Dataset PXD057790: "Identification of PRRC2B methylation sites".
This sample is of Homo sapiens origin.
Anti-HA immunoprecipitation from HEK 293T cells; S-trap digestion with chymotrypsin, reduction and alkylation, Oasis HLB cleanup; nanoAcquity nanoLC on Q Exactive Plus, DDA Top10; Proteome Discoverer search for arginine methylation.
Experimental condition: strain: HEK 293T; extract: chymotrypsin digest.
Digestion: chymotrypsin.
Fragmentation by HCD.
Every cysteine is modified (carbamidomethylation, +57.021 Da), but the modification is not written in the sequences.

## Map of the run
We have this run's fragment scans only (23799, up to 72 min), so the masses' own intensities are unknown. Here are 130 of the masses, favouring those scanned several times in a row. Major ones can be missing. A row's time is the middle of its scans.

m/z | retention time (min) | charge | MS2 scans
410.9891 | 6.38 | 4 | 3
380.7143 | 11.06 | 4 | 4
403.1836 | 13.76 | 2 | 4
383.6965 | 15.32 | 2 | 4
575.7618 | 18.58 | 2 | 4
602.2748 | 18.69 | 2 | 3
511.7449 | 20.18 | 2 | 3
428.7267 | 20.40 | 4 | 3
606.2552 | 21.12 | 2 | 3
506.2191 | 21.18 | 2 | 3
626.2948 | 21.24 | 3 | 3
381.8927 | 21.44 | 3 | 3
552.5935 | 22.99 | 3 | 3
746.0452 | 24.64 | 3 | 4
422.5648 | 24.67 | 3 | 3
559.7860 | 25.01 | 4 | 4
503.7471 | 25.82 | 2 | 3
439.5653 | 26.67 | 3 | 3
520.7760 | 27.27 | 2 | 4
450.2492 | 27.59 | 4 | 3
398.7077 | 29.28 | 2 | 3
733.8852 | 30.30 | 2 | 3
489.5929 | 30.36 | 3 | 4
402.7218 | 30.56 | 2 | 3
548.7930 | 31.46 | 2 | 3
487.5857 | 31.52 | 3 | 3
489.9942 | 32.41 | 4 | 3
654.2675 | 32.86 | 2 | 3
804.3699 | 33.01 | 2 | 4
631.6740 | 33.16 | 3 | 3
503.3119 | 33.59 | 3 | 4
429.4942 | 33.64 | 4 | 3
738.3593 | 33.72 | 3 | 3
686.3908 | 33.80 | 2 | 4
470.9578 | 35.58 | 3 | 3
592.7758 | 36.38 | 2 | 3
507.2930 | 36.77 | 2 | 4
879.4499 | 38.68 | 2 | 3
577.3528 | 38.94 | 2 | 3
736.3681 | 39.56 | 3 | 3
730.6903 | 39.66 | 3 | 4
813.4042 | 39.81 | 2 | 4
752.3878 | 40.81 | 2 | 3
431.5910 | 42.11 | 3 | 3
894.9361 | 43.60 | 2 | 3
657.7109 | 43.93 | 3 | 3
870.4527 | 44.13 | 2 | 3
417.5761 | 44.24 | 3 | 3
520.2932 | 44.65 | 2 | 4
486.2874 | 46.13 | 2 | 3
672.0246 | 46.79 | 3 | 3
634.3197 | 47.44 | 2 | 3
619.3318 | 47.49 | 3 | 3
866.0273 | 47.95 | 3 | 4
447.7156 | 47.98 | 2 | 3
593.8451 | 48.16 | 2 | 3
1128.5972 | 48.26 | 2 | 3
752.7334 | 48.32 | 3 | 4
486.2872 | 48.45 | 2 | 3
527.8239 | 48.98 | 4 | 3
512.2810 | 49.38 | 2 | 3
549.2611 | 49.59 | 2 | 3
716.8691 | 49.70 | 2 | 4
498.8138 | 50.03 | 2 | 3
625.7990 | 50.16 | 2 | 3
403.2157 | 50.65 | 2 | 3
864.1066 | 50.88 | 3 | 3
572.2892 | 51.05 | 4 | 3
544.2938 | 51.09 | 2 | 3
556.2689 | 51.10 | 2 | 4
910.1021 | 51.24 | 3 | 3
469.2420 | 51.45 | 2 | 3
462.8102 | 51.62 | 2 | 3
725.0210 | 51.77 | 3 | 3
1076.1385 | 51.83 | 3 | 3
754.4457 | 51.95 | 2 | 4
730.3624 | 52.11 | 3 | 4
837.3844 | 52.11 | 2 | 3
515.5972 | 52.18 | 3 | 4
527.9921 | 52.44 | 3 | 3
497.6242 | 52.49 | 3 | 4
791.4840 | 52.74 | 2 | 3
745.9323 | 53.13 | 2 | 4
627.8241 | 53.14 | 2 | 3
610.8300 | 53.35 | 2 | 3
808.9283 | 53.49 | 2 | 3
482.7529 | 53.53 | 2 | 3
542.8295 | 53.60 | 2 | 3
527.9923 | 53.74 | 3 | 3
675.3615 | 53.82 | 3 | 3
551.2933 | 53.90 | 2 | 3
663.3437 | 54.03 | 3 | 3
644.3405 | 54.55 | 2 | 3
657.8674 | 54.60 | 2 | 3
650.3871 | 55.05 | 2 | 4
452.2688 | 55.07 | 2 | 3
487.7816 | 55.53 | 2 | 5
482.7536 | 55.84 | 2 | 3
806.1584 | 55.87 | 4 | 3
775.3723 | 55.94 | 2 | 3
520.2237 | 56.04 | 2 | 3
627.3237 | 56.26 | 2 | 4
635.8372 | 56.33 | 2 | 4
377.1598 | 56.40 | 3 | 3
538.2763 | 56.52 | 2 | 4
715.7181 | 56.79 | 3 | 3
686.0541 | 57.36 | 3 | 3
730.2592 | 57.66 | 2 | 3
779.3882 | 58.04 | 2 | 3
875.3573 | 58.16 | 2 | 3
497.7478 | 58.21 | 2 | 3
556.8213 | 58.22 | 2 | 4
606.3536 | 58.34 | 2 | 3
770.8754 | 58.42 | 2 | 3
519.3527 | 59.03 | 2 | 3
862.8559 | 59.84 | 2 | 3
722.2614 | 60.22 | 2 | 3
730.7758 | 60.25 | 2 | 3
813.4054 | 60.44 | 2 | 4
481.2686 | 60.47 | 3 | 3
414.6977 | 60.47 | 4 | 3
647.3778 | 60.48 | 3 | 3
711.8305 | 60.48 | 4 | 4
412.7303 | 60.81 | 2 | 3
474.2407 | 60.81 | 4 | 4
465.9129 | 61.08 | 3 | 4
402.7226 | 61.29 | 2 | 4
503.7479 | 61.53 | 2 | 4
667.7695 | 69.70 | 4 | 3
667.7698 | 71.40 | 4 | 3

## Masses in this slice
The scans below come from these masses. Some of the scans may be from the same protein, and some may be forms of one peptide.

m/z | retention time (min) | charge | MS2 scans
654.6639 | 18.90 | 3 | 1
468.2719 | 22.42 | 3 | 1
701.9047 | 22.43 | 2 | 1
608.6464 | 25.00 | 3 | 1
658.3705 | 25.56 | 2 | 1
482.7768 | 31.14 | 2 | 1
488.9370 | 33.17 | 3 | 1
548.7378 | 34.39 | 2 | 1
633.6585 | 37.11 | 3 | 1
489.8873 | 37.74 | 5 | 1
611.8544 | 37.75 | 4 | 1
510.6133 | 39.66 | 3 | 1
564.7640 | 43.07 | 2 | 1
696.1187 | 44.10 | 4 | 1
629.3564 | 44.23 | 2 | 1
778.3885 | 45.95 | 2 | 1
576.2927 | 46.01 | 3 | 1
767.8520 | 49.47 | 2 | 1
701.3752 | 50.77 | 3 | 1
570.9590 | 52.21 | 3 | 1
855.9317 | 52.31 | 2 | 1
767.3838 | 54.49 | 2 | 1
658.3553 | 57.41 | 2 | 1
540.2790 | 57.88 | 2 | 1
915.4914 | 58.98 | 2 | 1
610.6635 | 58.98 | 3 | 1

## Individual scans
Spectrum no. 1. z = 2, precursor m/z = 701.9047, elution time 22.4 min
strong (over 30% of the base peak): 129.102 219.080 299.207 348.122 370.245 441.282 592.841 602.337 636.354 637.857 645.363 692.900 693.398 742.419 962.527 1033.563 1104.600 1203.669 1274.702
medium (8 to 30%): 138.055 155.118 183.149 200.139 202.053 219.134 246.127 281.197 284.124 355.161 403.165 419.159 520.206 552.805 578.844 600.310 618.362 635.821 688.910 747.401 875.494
Proposed peptides:
1. KAVAASKERSGVSL, 0.99
Identified fragments: y2 (219.134), y6 (618.362), y7 (747.401), y8 (875.494), y9 (962.527), y10 (1033.563), y11 (1104.600), y11++ (552.805), y12 (1203.669), y12++ (602.337), y13 (1274.702), y13++ (637.857), b2 (200.139), b3 (299.207), b4 (370.245), b5 (441.282), b12++ (592.841), b13++ (636.354), b3-H2O (281.197), precursor-H2O++ (692.900), precursor-H2O++ 13C (693.398)

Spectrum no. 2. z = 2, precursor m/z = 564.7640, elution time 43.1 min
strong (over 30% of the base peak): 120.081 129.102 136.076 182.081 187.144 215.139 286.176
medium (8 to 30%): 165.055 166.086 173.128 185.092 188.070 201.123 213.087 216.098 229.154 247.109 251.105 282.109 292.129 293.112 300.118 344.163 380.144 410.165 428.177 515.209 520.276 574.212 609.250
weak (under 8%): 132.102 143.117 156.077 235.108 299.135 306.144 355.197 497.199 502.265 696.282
Proposed peptides:
1. TLAFSPDSQY, 0.99
Identified fragments: y1 (182.081), y5 (609.250), y6 (696.282), b2 (215.139), b3 (286.176), b5 (520.276), y2-H2O (292.129), y2-NH3 (293.112), y3-NH3 (380.144), b5-H2O (502.265), a2 (187.144), internal-SP (185.092), internal-PD (213.087), internal-SQ (216.098), internal-FS (235.108), internal-SPD-H2O (282.109), internal-SPD (300.118), internal-AFS (306.144), internal-PDSQ (428.177), imm F (120.081), imm Y (136.076)

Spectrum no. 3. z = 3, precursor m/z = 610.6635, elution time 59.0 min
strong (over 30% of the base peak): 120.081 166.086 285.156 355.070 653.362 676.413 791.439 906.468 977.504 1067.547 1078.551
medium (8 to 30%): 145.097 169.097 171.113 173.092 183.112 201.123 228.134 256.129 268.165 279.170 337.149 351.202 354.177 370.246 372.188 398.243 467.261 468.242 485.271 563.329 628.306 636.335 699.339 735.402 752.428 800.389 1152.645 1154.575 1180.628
Proposed peptides:
1. IGNLSPAVTADDLRQLF, 0.99
Identified fragments: y1 (166.086), y2 (279.170), y4 (563.329), y5 (676.413), y6 (791.439), y7 (906.468), y8 (977.504), y9 (1078.551), b2 (171.113), b3 (285.156), b4 (398.243), b5 (485.271), b7 (653.362), b8 (752.428), b12 (1154.575), b5-H2O (467.261), b5-NH3 (468.242), b7-NH3 (636.335), b8-NH3 (735.402), a4 (370.246), internal-TA-CO (145.097), internal-PA (169.097), internal-TA (173.092), internal-LS-H2O (183.112), internal-LS (201.123), internal-NL (228.134), internal-SPA (256.129), internal-PAV (268.165), internal-GNLS (372.188), imm F (120.081)

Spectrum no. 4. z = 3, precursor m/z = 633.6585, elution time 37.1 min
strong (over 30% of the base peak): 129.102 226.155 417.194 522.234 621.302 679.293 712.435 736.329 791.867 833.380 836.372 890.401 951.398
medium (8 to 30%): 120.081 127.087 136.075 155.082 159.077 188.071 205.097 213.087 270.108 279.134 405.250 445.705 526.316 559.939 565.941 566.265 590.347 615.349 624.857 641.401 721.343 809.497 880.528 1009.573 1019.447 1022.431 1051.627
Proposed peptides:
1. AGASIKIAPAEGPDVSERM, 0.99
Identified fragments: y4 (522.234), y5 (621.302), y6 (736.329), y7 (833.380), y7++ (417.194), y8 (890.401), y8++ (445.705), y9 (1019.447), b7 (641.401), b8 (712.435), b9++ (405.250), b10 (880.528), b11 (1009.573), internal-GP-CO (127.087), internal-GP (155.082), internal-AS (159.077), internal-PD (213.087), internal-GPD (270.108)

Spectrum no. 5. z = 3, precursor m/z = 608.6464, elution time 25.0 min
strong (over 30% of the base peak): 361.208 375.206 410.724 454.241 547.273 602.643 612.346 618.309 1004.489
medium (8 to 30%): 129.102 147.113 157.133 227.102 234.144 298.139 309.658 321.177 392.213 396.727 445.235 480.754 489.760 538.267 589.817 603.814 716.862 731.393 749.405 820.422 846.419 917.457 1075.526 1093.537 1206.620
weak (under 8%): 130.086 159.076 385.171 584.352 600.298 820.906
Proposed peptides: no reliable match

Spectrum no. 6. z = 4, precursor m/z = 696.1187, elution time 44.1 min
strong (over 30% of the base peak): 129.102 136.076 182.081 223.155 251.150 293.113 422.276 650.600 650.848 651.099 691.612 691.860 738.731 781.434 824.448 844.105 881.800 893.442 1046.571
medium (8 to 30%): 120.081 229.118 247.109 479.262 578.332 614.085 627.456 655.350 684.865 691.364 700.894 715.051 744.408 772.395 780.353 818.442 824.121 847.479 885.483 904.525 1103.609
Proposed peptides:
1. HLDLVQLIQREQQQREQAKQEY at M+1, 0.90
Identified fragments: y1 (182.081), y20+++ (844.105), y21+++ (881.800), b2 (251.150), b4 (479.262), b5 (578.332), b17+++ (715.051), b18+++ (738.731), b19+++ (781.434), b20+++ (824.121), y2-H2O (293.113), a2 (223.155), precursor-H2O++++ (691.364), precursor-NH3++++ (691.612), internal-LD (229.118), imm Y (136.076), precursor-NH3++++ 13C (691.860)

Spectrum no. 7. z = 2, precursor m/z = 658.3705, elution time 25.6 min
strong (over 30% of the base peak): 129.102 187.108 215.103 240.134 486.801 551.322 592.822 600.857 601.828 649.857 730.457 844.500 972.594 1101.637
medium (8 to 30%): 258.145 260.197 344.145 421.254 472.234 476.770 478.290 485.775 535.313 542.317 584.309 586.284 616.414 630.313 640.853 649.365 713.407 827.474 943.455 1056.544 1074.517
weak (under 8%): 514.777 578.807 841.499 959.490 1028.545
Proposed peptides:
1. DVEKNNSRIKL, 0.99
Identified fragments: y2 (260.197), y5 (616.414), y6 (730.457), y7 (844.500), y8 (972.594), y8++ (486.801), y9 (1101.637), y9++ (551.322), y10++ (600.857), b2 (215.103), b3 (344.145), b5 (586.284), b8 (943.455), b9 (1056.544), b10++ (592.822), y7-NH3 (827.474), y8-NH3++ (478.290), y9-H2O++ (542.317), b10-NH3++ (584.309), a2 (187.108), a9 (1028.545), precursor-H2O++ (649.365), precursor-NH3++ (649.857), internal-EK-H2O (240.134), internal-EK (258.145)

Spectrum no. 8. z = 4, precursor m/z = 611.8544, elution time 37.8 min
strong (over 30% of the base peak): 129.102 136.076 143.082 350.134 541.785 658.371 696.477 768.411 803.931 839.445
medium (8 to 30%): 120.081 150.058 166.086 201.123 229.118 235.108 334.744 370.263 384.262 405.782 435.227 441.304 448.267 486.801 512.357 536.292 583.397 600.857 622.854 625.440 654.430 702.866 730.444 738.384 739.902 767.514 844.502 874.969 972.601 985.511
Compared with scan 7, the neutral mass is about 1128.66 Da heavier. The peaks in common include that scan's y7, y8, y8++ and y10++.
Proposed peptides:
1. AALKKALAAAGYDVEKNNSRIKL, 0.99
Identified fragments: y7 (844.502), y8 (972.601), y8++ (486.801), y10++ (600.857), y11++ (658.371), y12++ (739.902), y13++ (768.411), y14++ (803.931), y14+++ (536.292), y15++ (839.445), y16++ (874.969), b2 (143.082), b4 (384.262), b5 (512.357), b6 (583.397), b7 (696.477), b8 (767.514), b13++ (622.854), internal-VE-CO (201.123), internal-VE (229.118), imm Y (136.076)

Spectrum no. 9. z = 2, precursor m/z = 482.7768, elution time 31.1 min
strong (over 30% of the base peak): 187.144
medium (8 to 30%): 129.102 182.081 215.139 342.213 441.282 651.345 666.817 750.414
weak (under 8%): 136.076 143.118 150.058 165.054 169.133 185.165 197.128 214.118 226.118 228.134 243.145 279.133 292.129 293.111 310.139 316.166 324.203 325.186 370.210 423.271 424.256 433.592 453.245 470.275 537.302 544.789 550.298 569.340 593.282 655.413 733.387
Proposed peptides:
1. TLVNKVQY, 0.99
Identified fragments: y1 (182.081), y2 (310.139), y4 (537.302), y5 (651.345), y6 (750.414), b2 (215.139), b6 (655.413), y2-H2O (292.129), y2-NH3 (293.111), y6-NH3 (733.387), b2-H2O (197.128), a2 (187.144), internal-VN (214.118), internal-VQ (228.134), internal-NK (243.145), internal-VNK (342.213), internal-VNKV (441.282), internal-NKVQ (470.275), imm Y (136.076)

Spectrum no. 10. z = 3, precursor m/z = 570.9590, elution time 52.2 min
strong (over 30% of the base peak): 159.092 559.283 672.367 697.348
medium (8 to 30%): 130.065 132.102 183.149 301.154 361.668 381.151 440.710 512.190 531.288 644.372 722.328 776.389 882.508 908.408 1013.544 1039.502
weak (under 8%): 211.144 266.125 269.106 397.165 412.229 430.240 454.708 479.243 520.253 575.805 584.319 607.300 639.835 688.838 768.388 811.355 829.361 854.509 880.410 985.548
Proposed peptides:
1. RSVSELPIMHQDWL, 0.99
Identified fragments: y1 (132.102), y6 (829.361), y8 (1039.502), y8++ (520.253), b4 (430.240), b5 (559.283), b6 (672.367), b8 (882.508), b9 (1013.544), b10++ (575.805), b11++ (639.835), b12++ (697.348), y6-H2O (811.355), b4-H2O (412.229), b12-NH3++ (688.838), a5 (531.288), a6 (644.372), a8 (854.509), a9 (985.548), internal-LP-CO (183.149), internal-LP (211.144), internal-HQ (266.125), internal-MH (269.106), internal-HQD (381.151), internal-MHQ (397.165), internal-PIMH (479.243), internal-MHQD (512.190), internal-PIMHQ (607.300), internal-PIMHQD (722.328), imm W (159.092)

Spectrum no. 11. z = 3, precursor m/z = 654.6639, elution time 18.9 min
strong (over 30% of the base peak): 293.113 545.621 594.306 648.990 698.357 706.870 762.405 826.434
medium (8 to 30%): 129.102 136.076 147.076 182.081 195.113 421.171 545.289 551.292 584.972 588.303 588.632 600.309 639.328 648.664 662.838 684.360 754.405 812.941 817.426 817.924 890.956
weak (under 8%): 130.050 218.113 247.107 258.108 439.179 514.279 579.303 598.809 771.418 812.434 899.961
Proposed peptides:
1. IQREQQQREQAKQEY, 0.90
Identified fragments: y1 (182.081), y3 (439.179), b9++ (598.809), b10++ (662.838), b11++ (698.357), b12++ (762.405), b13++ (826.434), b14++ (890.956), y2-H2O (293.113), y3-H2O (421.171), b13-H2O++ (817.426), b13-NH3++ (817.924), precursor-H2O+++ (648.664), precursor-NH3+++ (648.990), internal-EQ (258.108), imm Y (136.076)

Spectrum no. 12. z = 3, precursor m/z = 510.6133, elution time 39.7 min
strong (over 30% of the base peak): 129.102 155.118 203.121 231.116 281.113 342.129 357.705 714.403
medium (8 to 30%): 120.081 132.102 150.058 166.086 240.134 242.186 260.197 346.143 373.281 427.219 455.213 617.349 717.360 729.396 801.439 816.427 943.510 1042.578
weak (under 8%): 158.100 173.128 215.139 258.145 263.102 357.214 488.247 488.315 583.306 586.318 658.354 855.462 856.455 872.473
Proposed peptides:
1. VMEKVAASPEDIKL, 0.99
Identified fragments: y1 (132.102), y2 (260.197), y3 (373.281), y5 (617.349), y6 (714.403), y6++ (357.705), y7 (801.439), y8 (872.473), y9 (943.510), y10 (1042.578), b2 (231.116), b6 (658.354), b7 (729.396), b8 (816.427), y2-H2O (242.186), a2 (203.121), internal-EK-H2O (240.134), internal-EK (258.145), internal-PED (342.129), internal-EKV (357.214), internal-PEDI (455.213), internal-PEDIK (583.306)

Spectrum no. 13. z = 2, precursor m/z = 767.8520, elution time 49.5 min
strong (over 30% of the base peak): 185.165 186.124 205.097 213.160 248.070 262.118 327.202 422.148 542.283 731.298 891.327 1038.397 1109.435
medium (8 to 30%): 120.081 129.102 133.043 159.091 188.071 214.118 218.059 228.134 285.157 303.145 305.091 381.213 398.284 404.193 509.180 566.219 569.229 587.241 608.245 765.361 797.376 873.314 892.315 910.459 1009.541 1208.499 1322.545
Proposed peptides:
1. VLNVAFCPDDTHF, 0.99
Identified fragments: y2 (303.145), y3 (404.193), y6 (731.298), y7 (891.327), y8 (1038.397), y9 (1109.435), y10 (1208.499), y11 (1322.545), b2 (213.160), b3 (327.202), y7-H2O (873.314), a2 (185.165), internal-NV-CO (186.124), internal-NV (214.118), internal-LN (228.134), internal-NVA (285.157), internal-PDDTH (566.219), imm F (120.081), imm C(cam) (133.043)

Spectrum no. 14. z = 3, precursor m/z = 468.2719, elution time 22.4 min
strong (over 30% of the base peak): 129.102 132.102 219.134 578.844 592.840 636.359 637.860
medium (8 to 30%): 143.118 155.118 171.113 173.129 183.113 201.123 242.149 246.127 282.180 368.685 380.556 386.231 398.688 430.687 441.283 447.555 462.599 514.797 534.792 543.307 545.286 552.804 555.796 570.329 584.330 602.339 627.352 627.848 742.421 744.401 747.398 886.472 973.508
Same neutral mass as scan 1, in a different charge state and at about the same time. Recurring here: that scan's b5, b12++, b13++, y2, y7, y11++, y12++ and y13++.
Proposed peptides:
1. KAVAASKERSGVSL, 0.99
Identified fragments: y1 (132.102), y2 (219.134), y7 (747.398), y11++ (552.804), y12++ (602.339), y13++ (637.860), b5 (441.283), b10++ (514.797), b11++ (543.307), b12++ (592.840), b13++ (636.359), y2-H2O (201.123), b2-NH3 (183.113), b3-NH3 (282.180), b11-NH3++ (534.792), b12-NH3++ (584.330), b13-H2O++ (627.352), b13-NH3++ (627.848), precursor-NH3+++ (462.599), internal-AV-CO (143.118), internal-AV (171.113), internal-AVA (242.149)

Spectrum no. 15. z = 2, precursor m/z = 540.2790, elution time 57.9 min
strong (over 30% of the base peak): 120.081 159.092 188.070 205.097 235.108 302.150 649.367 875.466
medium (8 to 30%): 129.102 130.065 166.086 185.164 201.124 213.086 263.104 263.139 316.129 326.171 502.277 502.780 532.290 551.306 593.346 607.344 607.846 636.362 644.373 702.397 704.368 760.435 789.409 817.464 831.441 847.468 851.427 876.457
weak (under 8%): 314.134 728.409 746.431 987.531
Proposed peptides:
1. DFLRLTEW, 0.95
Identified fragments: y1 (205.097), y5 (704.368), y6 (817.464), b2 (263.104), b4 (532.290), b6 (746.431), b7 (875.466), y2-H2O (316.129), b6-H2O (728.409), a2 (235.108), a7 (847.468), imm F (120.081), imm W (159.092)

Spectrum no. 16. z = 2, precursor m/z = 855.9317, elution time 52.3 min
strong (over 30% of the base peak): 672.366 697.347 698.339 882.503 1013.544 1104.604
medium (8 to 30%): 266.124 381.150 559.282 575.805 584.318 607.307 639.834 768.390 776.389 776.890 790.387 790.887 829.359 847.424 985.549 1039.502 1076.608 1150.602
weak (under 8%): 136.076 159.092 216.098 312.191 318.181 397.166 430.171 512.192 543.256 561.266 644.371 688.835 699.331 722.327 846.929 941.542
The same neutral mass as scan 10, in a different charge state and at about the same time. Recurring here: scan 10's b6, b8, b9, b10++, b11++, b12++, y6 and y8.
Proposed peptides:
1. RSVSELPIMHQDWL, 0.99
Identified fragments: y2 (318.181), y4 (561.266), y6 (829.359), y8 (1039.502), b5 (559.282), b6 (672.366), b8 (882.503), b9 (1013.544), b10 (1150.602), b10++ (575.805), b11++ (639.834), b12++ (697.347), b13++ (790.387), y4-H2O (543.256), b12-NH3++ (688.835), a6 (644.371), a9 (985.549), precursor-H2O++ (846.929), precursor-NH3++ (847.424), internal-HQ (266.124), internal-HQD (381.150), internal-MHQ (397.166), internal-QDW (430.171), internal-MHQD (512.192), internal-PIMHQD (722.327), imm W (159.092), b13++ 13C (790.887)

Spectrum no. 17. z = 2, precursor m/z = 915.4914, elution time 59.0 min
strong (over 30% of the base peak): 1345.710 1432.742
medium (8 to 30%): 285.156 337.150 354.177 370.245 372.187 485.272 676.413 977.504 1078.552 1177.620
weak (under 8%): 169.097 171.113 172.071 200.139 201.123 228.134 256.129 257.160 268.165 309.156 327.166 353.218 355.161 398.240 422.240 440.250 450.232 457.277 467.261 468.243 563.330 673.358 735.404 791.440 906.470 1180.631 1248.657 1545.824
The same neutral mass as scan 3, at another charge and at about the same time. Shared peaks include scan 3's b4, b5, y4, y5, y6, y7, y8 and y9.
Proposed peptides:
1. IGNLSPAVTADDLRQLF, 0.99
Identified fragments: y4 (563.330), y5 (676.413), y6 (791.440), y7 (906.470), y8 (977.504), y9 (1078.552), y10 (1177.620), y11 (1248.657), y12 (1345.710), y12++ (673.358), y13 (1432.742), y14 (1545.824), b2 (171.113), b3 (285.156), b4 (398.240), b5 (485.272), b5-H2O (467.261), b5-NH3 (468.243), b8-NH3 (735.404), a3 (257.160), a4 (370.245), a5 (457.277), internal-PA (169.097), internal-GN (172.071), internal-NL-CO (200.139), internal-LS (201.123), internal-NL (228.134), internal-SPA (256.129), internal-PAV (268.165), internal-GNLS (372.187), internal-PAVTA (440.250)

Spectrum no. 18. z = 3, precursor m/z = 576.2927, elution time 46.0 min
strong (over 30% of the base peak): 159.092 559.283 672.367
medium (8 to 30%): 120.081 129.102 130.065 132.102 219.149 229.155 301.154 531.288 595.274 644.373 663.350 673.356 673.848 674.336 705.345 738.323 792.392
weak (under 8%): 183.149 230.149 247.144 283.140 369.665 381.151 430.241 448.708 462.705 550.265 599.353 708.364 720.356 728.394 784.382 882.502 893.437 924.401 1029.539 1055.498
Against scan 10, the neutral mass is about 16.00 Da heavier. The peaks in common include that scan's b4, b5, b6, b8 and y1. Moved by the same mass, divided by the ion's charge: scan 10's b9 to 1029.539, b12++ to 705.345, y8 to 1055.498.
Proposed peptides:
1. RSVSELPIM(+15.99)HQDWL, 0.99
Identified fragments: y1 (132.102), y8 (1055.498), b4 (430.241), b5 (559.283), b6 (672.367), b8 (882.502), b9 (1029.539), b12++ (705.345), a5 (531.288), a6 (644.373), internal-HQD (381.151), internal-PIM(+15.99)HQD (738.323), imm W (159.092)

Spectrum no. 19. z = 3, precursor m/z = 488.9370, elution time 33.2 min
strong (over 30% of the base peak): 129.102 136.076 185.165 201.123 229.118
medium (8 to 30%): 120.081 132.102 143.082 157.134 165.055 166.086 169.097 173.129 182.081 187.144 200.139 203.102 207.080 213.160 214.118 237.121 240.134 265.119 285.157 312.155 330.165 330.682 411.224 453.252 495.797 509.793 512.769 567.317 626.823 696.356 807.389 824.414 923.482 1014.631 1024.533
Proposed peptides:
1. IVDLTVQEKEKY, 0.99
Identified fragments: y1 (182.081), y4 (567.317), y5 (696.356), y6 (824.414), y7 (923.482), y8 (1024.533), y8++ (512.769), y10++ (626.823), b2 (213.160), y6-NH3 (807.389), a2 (185.165), internal-DLT-H2O (312.155), internal-DLT (330.165), imm Y (136.076)

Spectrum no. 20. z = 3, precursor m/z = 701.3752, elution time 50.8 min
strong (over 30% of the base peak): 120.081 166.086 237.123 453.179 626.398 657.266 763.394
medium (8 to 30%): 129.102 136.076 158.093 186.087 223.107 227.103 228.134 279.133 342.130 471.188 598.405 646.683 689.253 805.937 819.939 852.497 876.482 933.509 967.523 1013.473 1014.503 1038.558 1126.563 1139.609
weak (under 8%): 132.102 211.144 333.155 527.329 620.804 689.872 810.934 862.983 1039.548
Proposed peptides:
1. IRLSGVPEDATKEEILNAF, 0.99
Identified fragments: y1 (166.086), y2 (237.123), b5 (527.329), b6 (626.398), b8 (852.497), b9 (967.523), b10 (1038.558), b11 (1139.609), b14++ (763.394), b15++ (819.939), b16++ (876.482), b17++ (933.509), y3-H2O (333.155), b13-H2O++ (689.872), b15-H2O++ (810.934), a6 (598.405), internal-NA-CO (158.093), internal-NA (186.087), internal-PE (227.103), internal-LN (228.134), internal-PED (342.130), imm F (120.081)

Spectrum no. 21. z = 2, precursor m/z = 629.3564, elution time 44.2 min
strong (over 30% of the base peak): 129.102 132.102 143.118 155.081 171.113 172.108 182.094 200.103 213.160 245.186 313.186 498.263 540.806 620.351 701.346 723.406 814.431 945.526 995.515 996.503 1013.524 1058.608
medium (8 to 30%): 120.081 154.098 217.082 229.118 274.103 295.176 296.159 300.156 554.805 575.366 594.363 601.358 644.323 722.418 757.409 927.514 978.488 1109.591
Proposed peptides:
1. QALGKIESEGLL, 0.90
Identified fragments: y1 (132.102), y2 (245.186), y9 (945.526), y10 (1058.608), b2 (200.103), b3 (313.186), b10 (1013.524), y9-H2O (927.514), b2-H2O (182.094), b3-H2O (295.176), b3-NH3 (296.159), b6-NH3 (594.363), b7-H2O (722.418), b7-NH3 (723.406), b10-H2O (995.515), b10-NH3 (996.503), b10-H2O++ (498.263), b11-NH3 (1109.591), b11-H2O++ (554.805), a2 (172.108), precursor-H2O++ (620.351), internal-LG-CO (143.118), internal-LG (171.113), internal-ES (217.082), internal-SEG (274.103), internal-EGL (300.156)

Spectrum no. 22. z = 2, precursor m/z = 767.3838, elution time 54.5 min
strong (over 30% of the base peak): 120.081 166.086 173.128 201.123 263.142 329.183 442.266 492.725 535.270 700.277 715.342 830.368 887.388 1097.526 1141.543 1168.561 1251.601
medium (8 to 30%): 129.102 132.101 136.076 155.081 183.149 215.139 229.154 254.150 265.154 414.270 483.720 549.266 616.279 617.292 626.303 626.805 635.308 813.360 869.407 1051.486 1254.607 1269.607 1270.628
Proposed peptides:
1. SLDYHVDGPIATVF, 0.99
Identified fragments: y1 (166.086), y2 (265.154), b2 (201.123), b6 (715.342), b7 (830.368), b8 (887.388), b9++ (492.725), b10 (1097.526), b10++ (549.266), b11 (1168.561), b12 (1269.607), b12++ (635.308), b9-H2O++ (483.720), b12-H2O (1251.601), b12-H2O++ (626.303), a2 (173.128), internal-GP (155.081), imm F (120.081), imm Y (136.076), b12-H2O++ 13C (626.805)

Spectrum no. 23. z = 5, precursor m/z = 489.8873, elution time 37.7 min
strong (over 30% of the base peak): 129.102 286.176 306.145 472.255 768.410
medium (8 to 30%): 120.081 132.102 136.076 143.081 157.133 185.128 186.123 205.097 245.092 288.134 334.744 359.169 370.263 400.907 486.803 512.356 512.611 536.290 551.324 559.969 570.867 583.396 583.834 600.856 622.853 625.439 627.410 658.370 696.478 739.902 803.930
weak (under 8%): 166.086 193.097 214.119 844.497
Proposed peptides:
1. AALKKALAAAGYDVEKNNSRIKL at M+1, 0.99
Identified fragments: y1 (132.102), y7 (844.497), y8++ (486.803), y9++ (551.324), y10++ (600.856), y10+++ (400.907), y11++ (658.370), y12++ (739.902), y13++ (768.410), y13+++ (512.611), y14++ (803.930), y14+++ (536.290), y15+++ (559.969), b2 (143.081), b5 (512.356), b6 (583.396), b7 (696.478), b13++ (622.853), internal-AL-CO (157.133), internal-AL (185.128), internal-AAA (214.119), imm Y (136.076)

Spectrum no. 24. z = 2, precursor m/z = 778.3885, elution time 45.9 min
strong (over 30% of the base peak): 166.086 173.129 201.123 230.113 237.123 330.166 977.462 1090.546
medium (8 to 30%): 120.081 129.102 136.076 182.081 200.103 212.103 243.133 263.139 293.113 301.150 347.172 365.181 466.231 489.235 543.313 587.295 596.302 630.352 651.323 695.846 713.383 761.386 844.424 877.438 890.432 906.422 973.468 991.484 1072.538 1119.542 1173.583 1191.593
Proposed peptides:
1. SLEMSKTEALTQAF, 0.99
Identified fragments: y1 (166.086), y2 (237.123), y3 (365.181), y4 (466.231), b2 (201.123), b3 (330.166), b8 (906.422), b9 (977.462), b9++ (489.235), b10 (1090.546), b11 (1191.593), b11++ (596.302), b13++ (695.846), y3-H2O (347.172), y7-H2O (761.386), b10-H2O (1072.538), b11-H2O (1173.583), b11-H2O++ (587.295), b12-H2O++ (651.323), a2 (173.129), internal-QA (200.103), internal-TQ-H2O (212.103), internal-TQ (230.113), internal-LE (243.133), internal-TQA (301.150), imm F (120.081)

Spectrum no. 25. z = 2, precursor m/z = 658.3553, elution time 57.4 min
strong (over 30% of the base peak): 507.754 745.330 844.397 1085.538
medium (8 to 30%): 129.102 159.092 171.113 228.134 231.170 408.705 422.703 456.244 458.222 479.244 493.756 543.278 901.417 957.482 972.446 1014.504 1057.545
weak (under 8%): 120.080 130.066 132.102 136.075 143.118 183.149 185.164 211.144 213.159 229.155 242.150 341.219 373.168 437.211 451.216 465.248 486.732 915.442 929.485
Proposed peptides:
1. CREALDVLGAVL, 0.98
Identified fragments: y1 (132.102), y2 (231.170), b6 (745.330), b6++ (373.168), b7 (844.397), b7++ (422.703), b8 (957.482), b8++ (479.244), b9 (1014.504), b9++ (507.754), b10 (1085.538), b10++ (543.278), y2-H2O (213.159), y4-H2O (341.219), a8 (929.485), a10 (1057.545), internal-LG-CO (143.118), internal-LG (171.113), internal-GAV (228.134), internal-LGA (242.150)

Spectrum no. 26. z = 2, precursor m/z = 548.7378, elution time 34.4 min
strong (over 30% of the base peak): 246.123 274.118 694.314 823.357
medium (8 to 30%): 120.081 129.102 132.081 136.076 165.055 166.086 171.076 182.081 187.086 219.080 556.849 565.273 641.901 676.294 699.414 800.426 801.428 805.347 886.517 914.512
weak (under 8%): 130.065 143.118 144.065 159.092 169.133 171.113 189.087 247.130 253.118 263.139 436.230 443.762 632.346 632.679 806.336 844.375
Proposed peptides:
1. SWEEERNF, 0.99
Identified fragments: y1 (166.086), y3 (436.230), y4 (565.273), y5 (694.314), y6 (823.357), b2 (274.118), y6-H2O (805.347), y6-NH3 (806.336), a2 (246.123), imm F (120.081), imm W (159.092)

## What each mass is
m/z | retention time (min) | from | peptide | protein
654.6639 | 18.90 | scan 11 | IQREQQQREQAKQEY | MRPS27
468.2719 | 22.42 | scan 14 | KAVAASKERSGVSL | H1-4 (or a close relative)
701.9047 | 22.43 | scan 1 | KAVAASKERSGVSL | H1-4 (or a close relative)
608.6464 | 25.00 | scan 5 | unassigned | -
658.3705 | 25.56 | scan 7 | DVEKNNSRIKL | H1-4 (or a close relative)
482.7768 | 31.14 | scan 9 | TLVNKVQY | MRPS27
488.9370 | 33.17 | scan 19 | IVDLTVQEKEKY | EEF1E1
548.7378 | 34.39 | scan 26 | SWEEERNF | MRPS27
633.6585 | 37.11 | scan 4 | AGASIKIAPAEGPDVSERM | IGF2BP2
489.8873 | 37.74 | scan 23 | AALKKALAAAGYDVEKNNSRIKL at M+1 | H1-4 (or a close relative)
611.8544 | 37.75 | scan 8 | AALKKALAAAGYDVEKNNSRIKL | H1-4 (or a close relative)
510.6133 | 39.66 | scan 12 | VMEKVAASPEDIKL | MRPS27
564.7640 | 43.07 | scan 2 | TLAFSPDSQY | SKIC8
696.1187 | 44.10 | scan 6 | HLDLVQLIQREQQQREQAKQEY at M+1 | MRPS27
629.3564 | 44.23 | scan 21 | QALGKIESEGLL | MRPS27
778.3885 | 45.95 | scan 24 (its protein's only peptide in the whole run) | SLEMSKTEALTQAF | RUVBL2 (rests on one peptide)
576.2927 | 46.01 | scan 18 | RSVSELPIM(+15.99)HQDWL | -
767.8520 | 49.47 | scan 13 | VLNVAFCPDDTHF | SKIC8
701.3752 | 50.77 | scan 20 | IRLSGVPEDATKEEILNAF | RBM6
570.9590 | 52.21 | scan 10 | RSVSELPIMHQDWL | -
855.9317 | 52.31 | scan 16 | RSVSELPIMHQDWL | -
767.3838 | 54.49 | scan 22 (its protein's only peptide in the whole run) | SLDYHVDGPIATVF | TUBGCP3 (rests on one peptide)
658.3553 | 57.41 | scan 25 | CREALDVLGAVL | MRPS27
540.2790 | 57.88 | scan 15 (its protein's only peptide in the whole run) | DFLRLTEW | NT5DC2 (rests on one peptide)
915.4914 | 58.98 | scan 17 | IGNLSPAVTADDLRQLF | IGF2BP2
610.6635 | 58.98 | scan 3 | IGNLSPAVTADDLRQLF | IGF2BP2

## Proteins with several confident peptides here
- Scans 1, 7, 8, 14 and 23: 3 peptides of Histone H1.4 (H1-4, P10412). These scans cover residues 46-82 of its 219 residues. Each could also come from a close relative.
- Scans 2 and 13: 2 peptides of Superkiller complex protein 8 (SKIC8, Q9GZS3). These scans cover residues 111-120 and 235-247 of its 305 residues.
- Scans 3, 4 and 17: 2 peptides of Insulin-like growth factor 2 mRNA-binding protein 2 (IGF2BP2, Q9Y6M1). These scans cover residues 7-23 and 457-475 of its 599 residues.
- Scans 6, 9, 11, 12, 21, 25 and 26: 7 peptides of Small ribosomal subunit protein mS27 (MRPS27, Q92552). These scans cover residues 128-135, 197-204, 262-287, 342-353 and 383-404 of its 414 residues.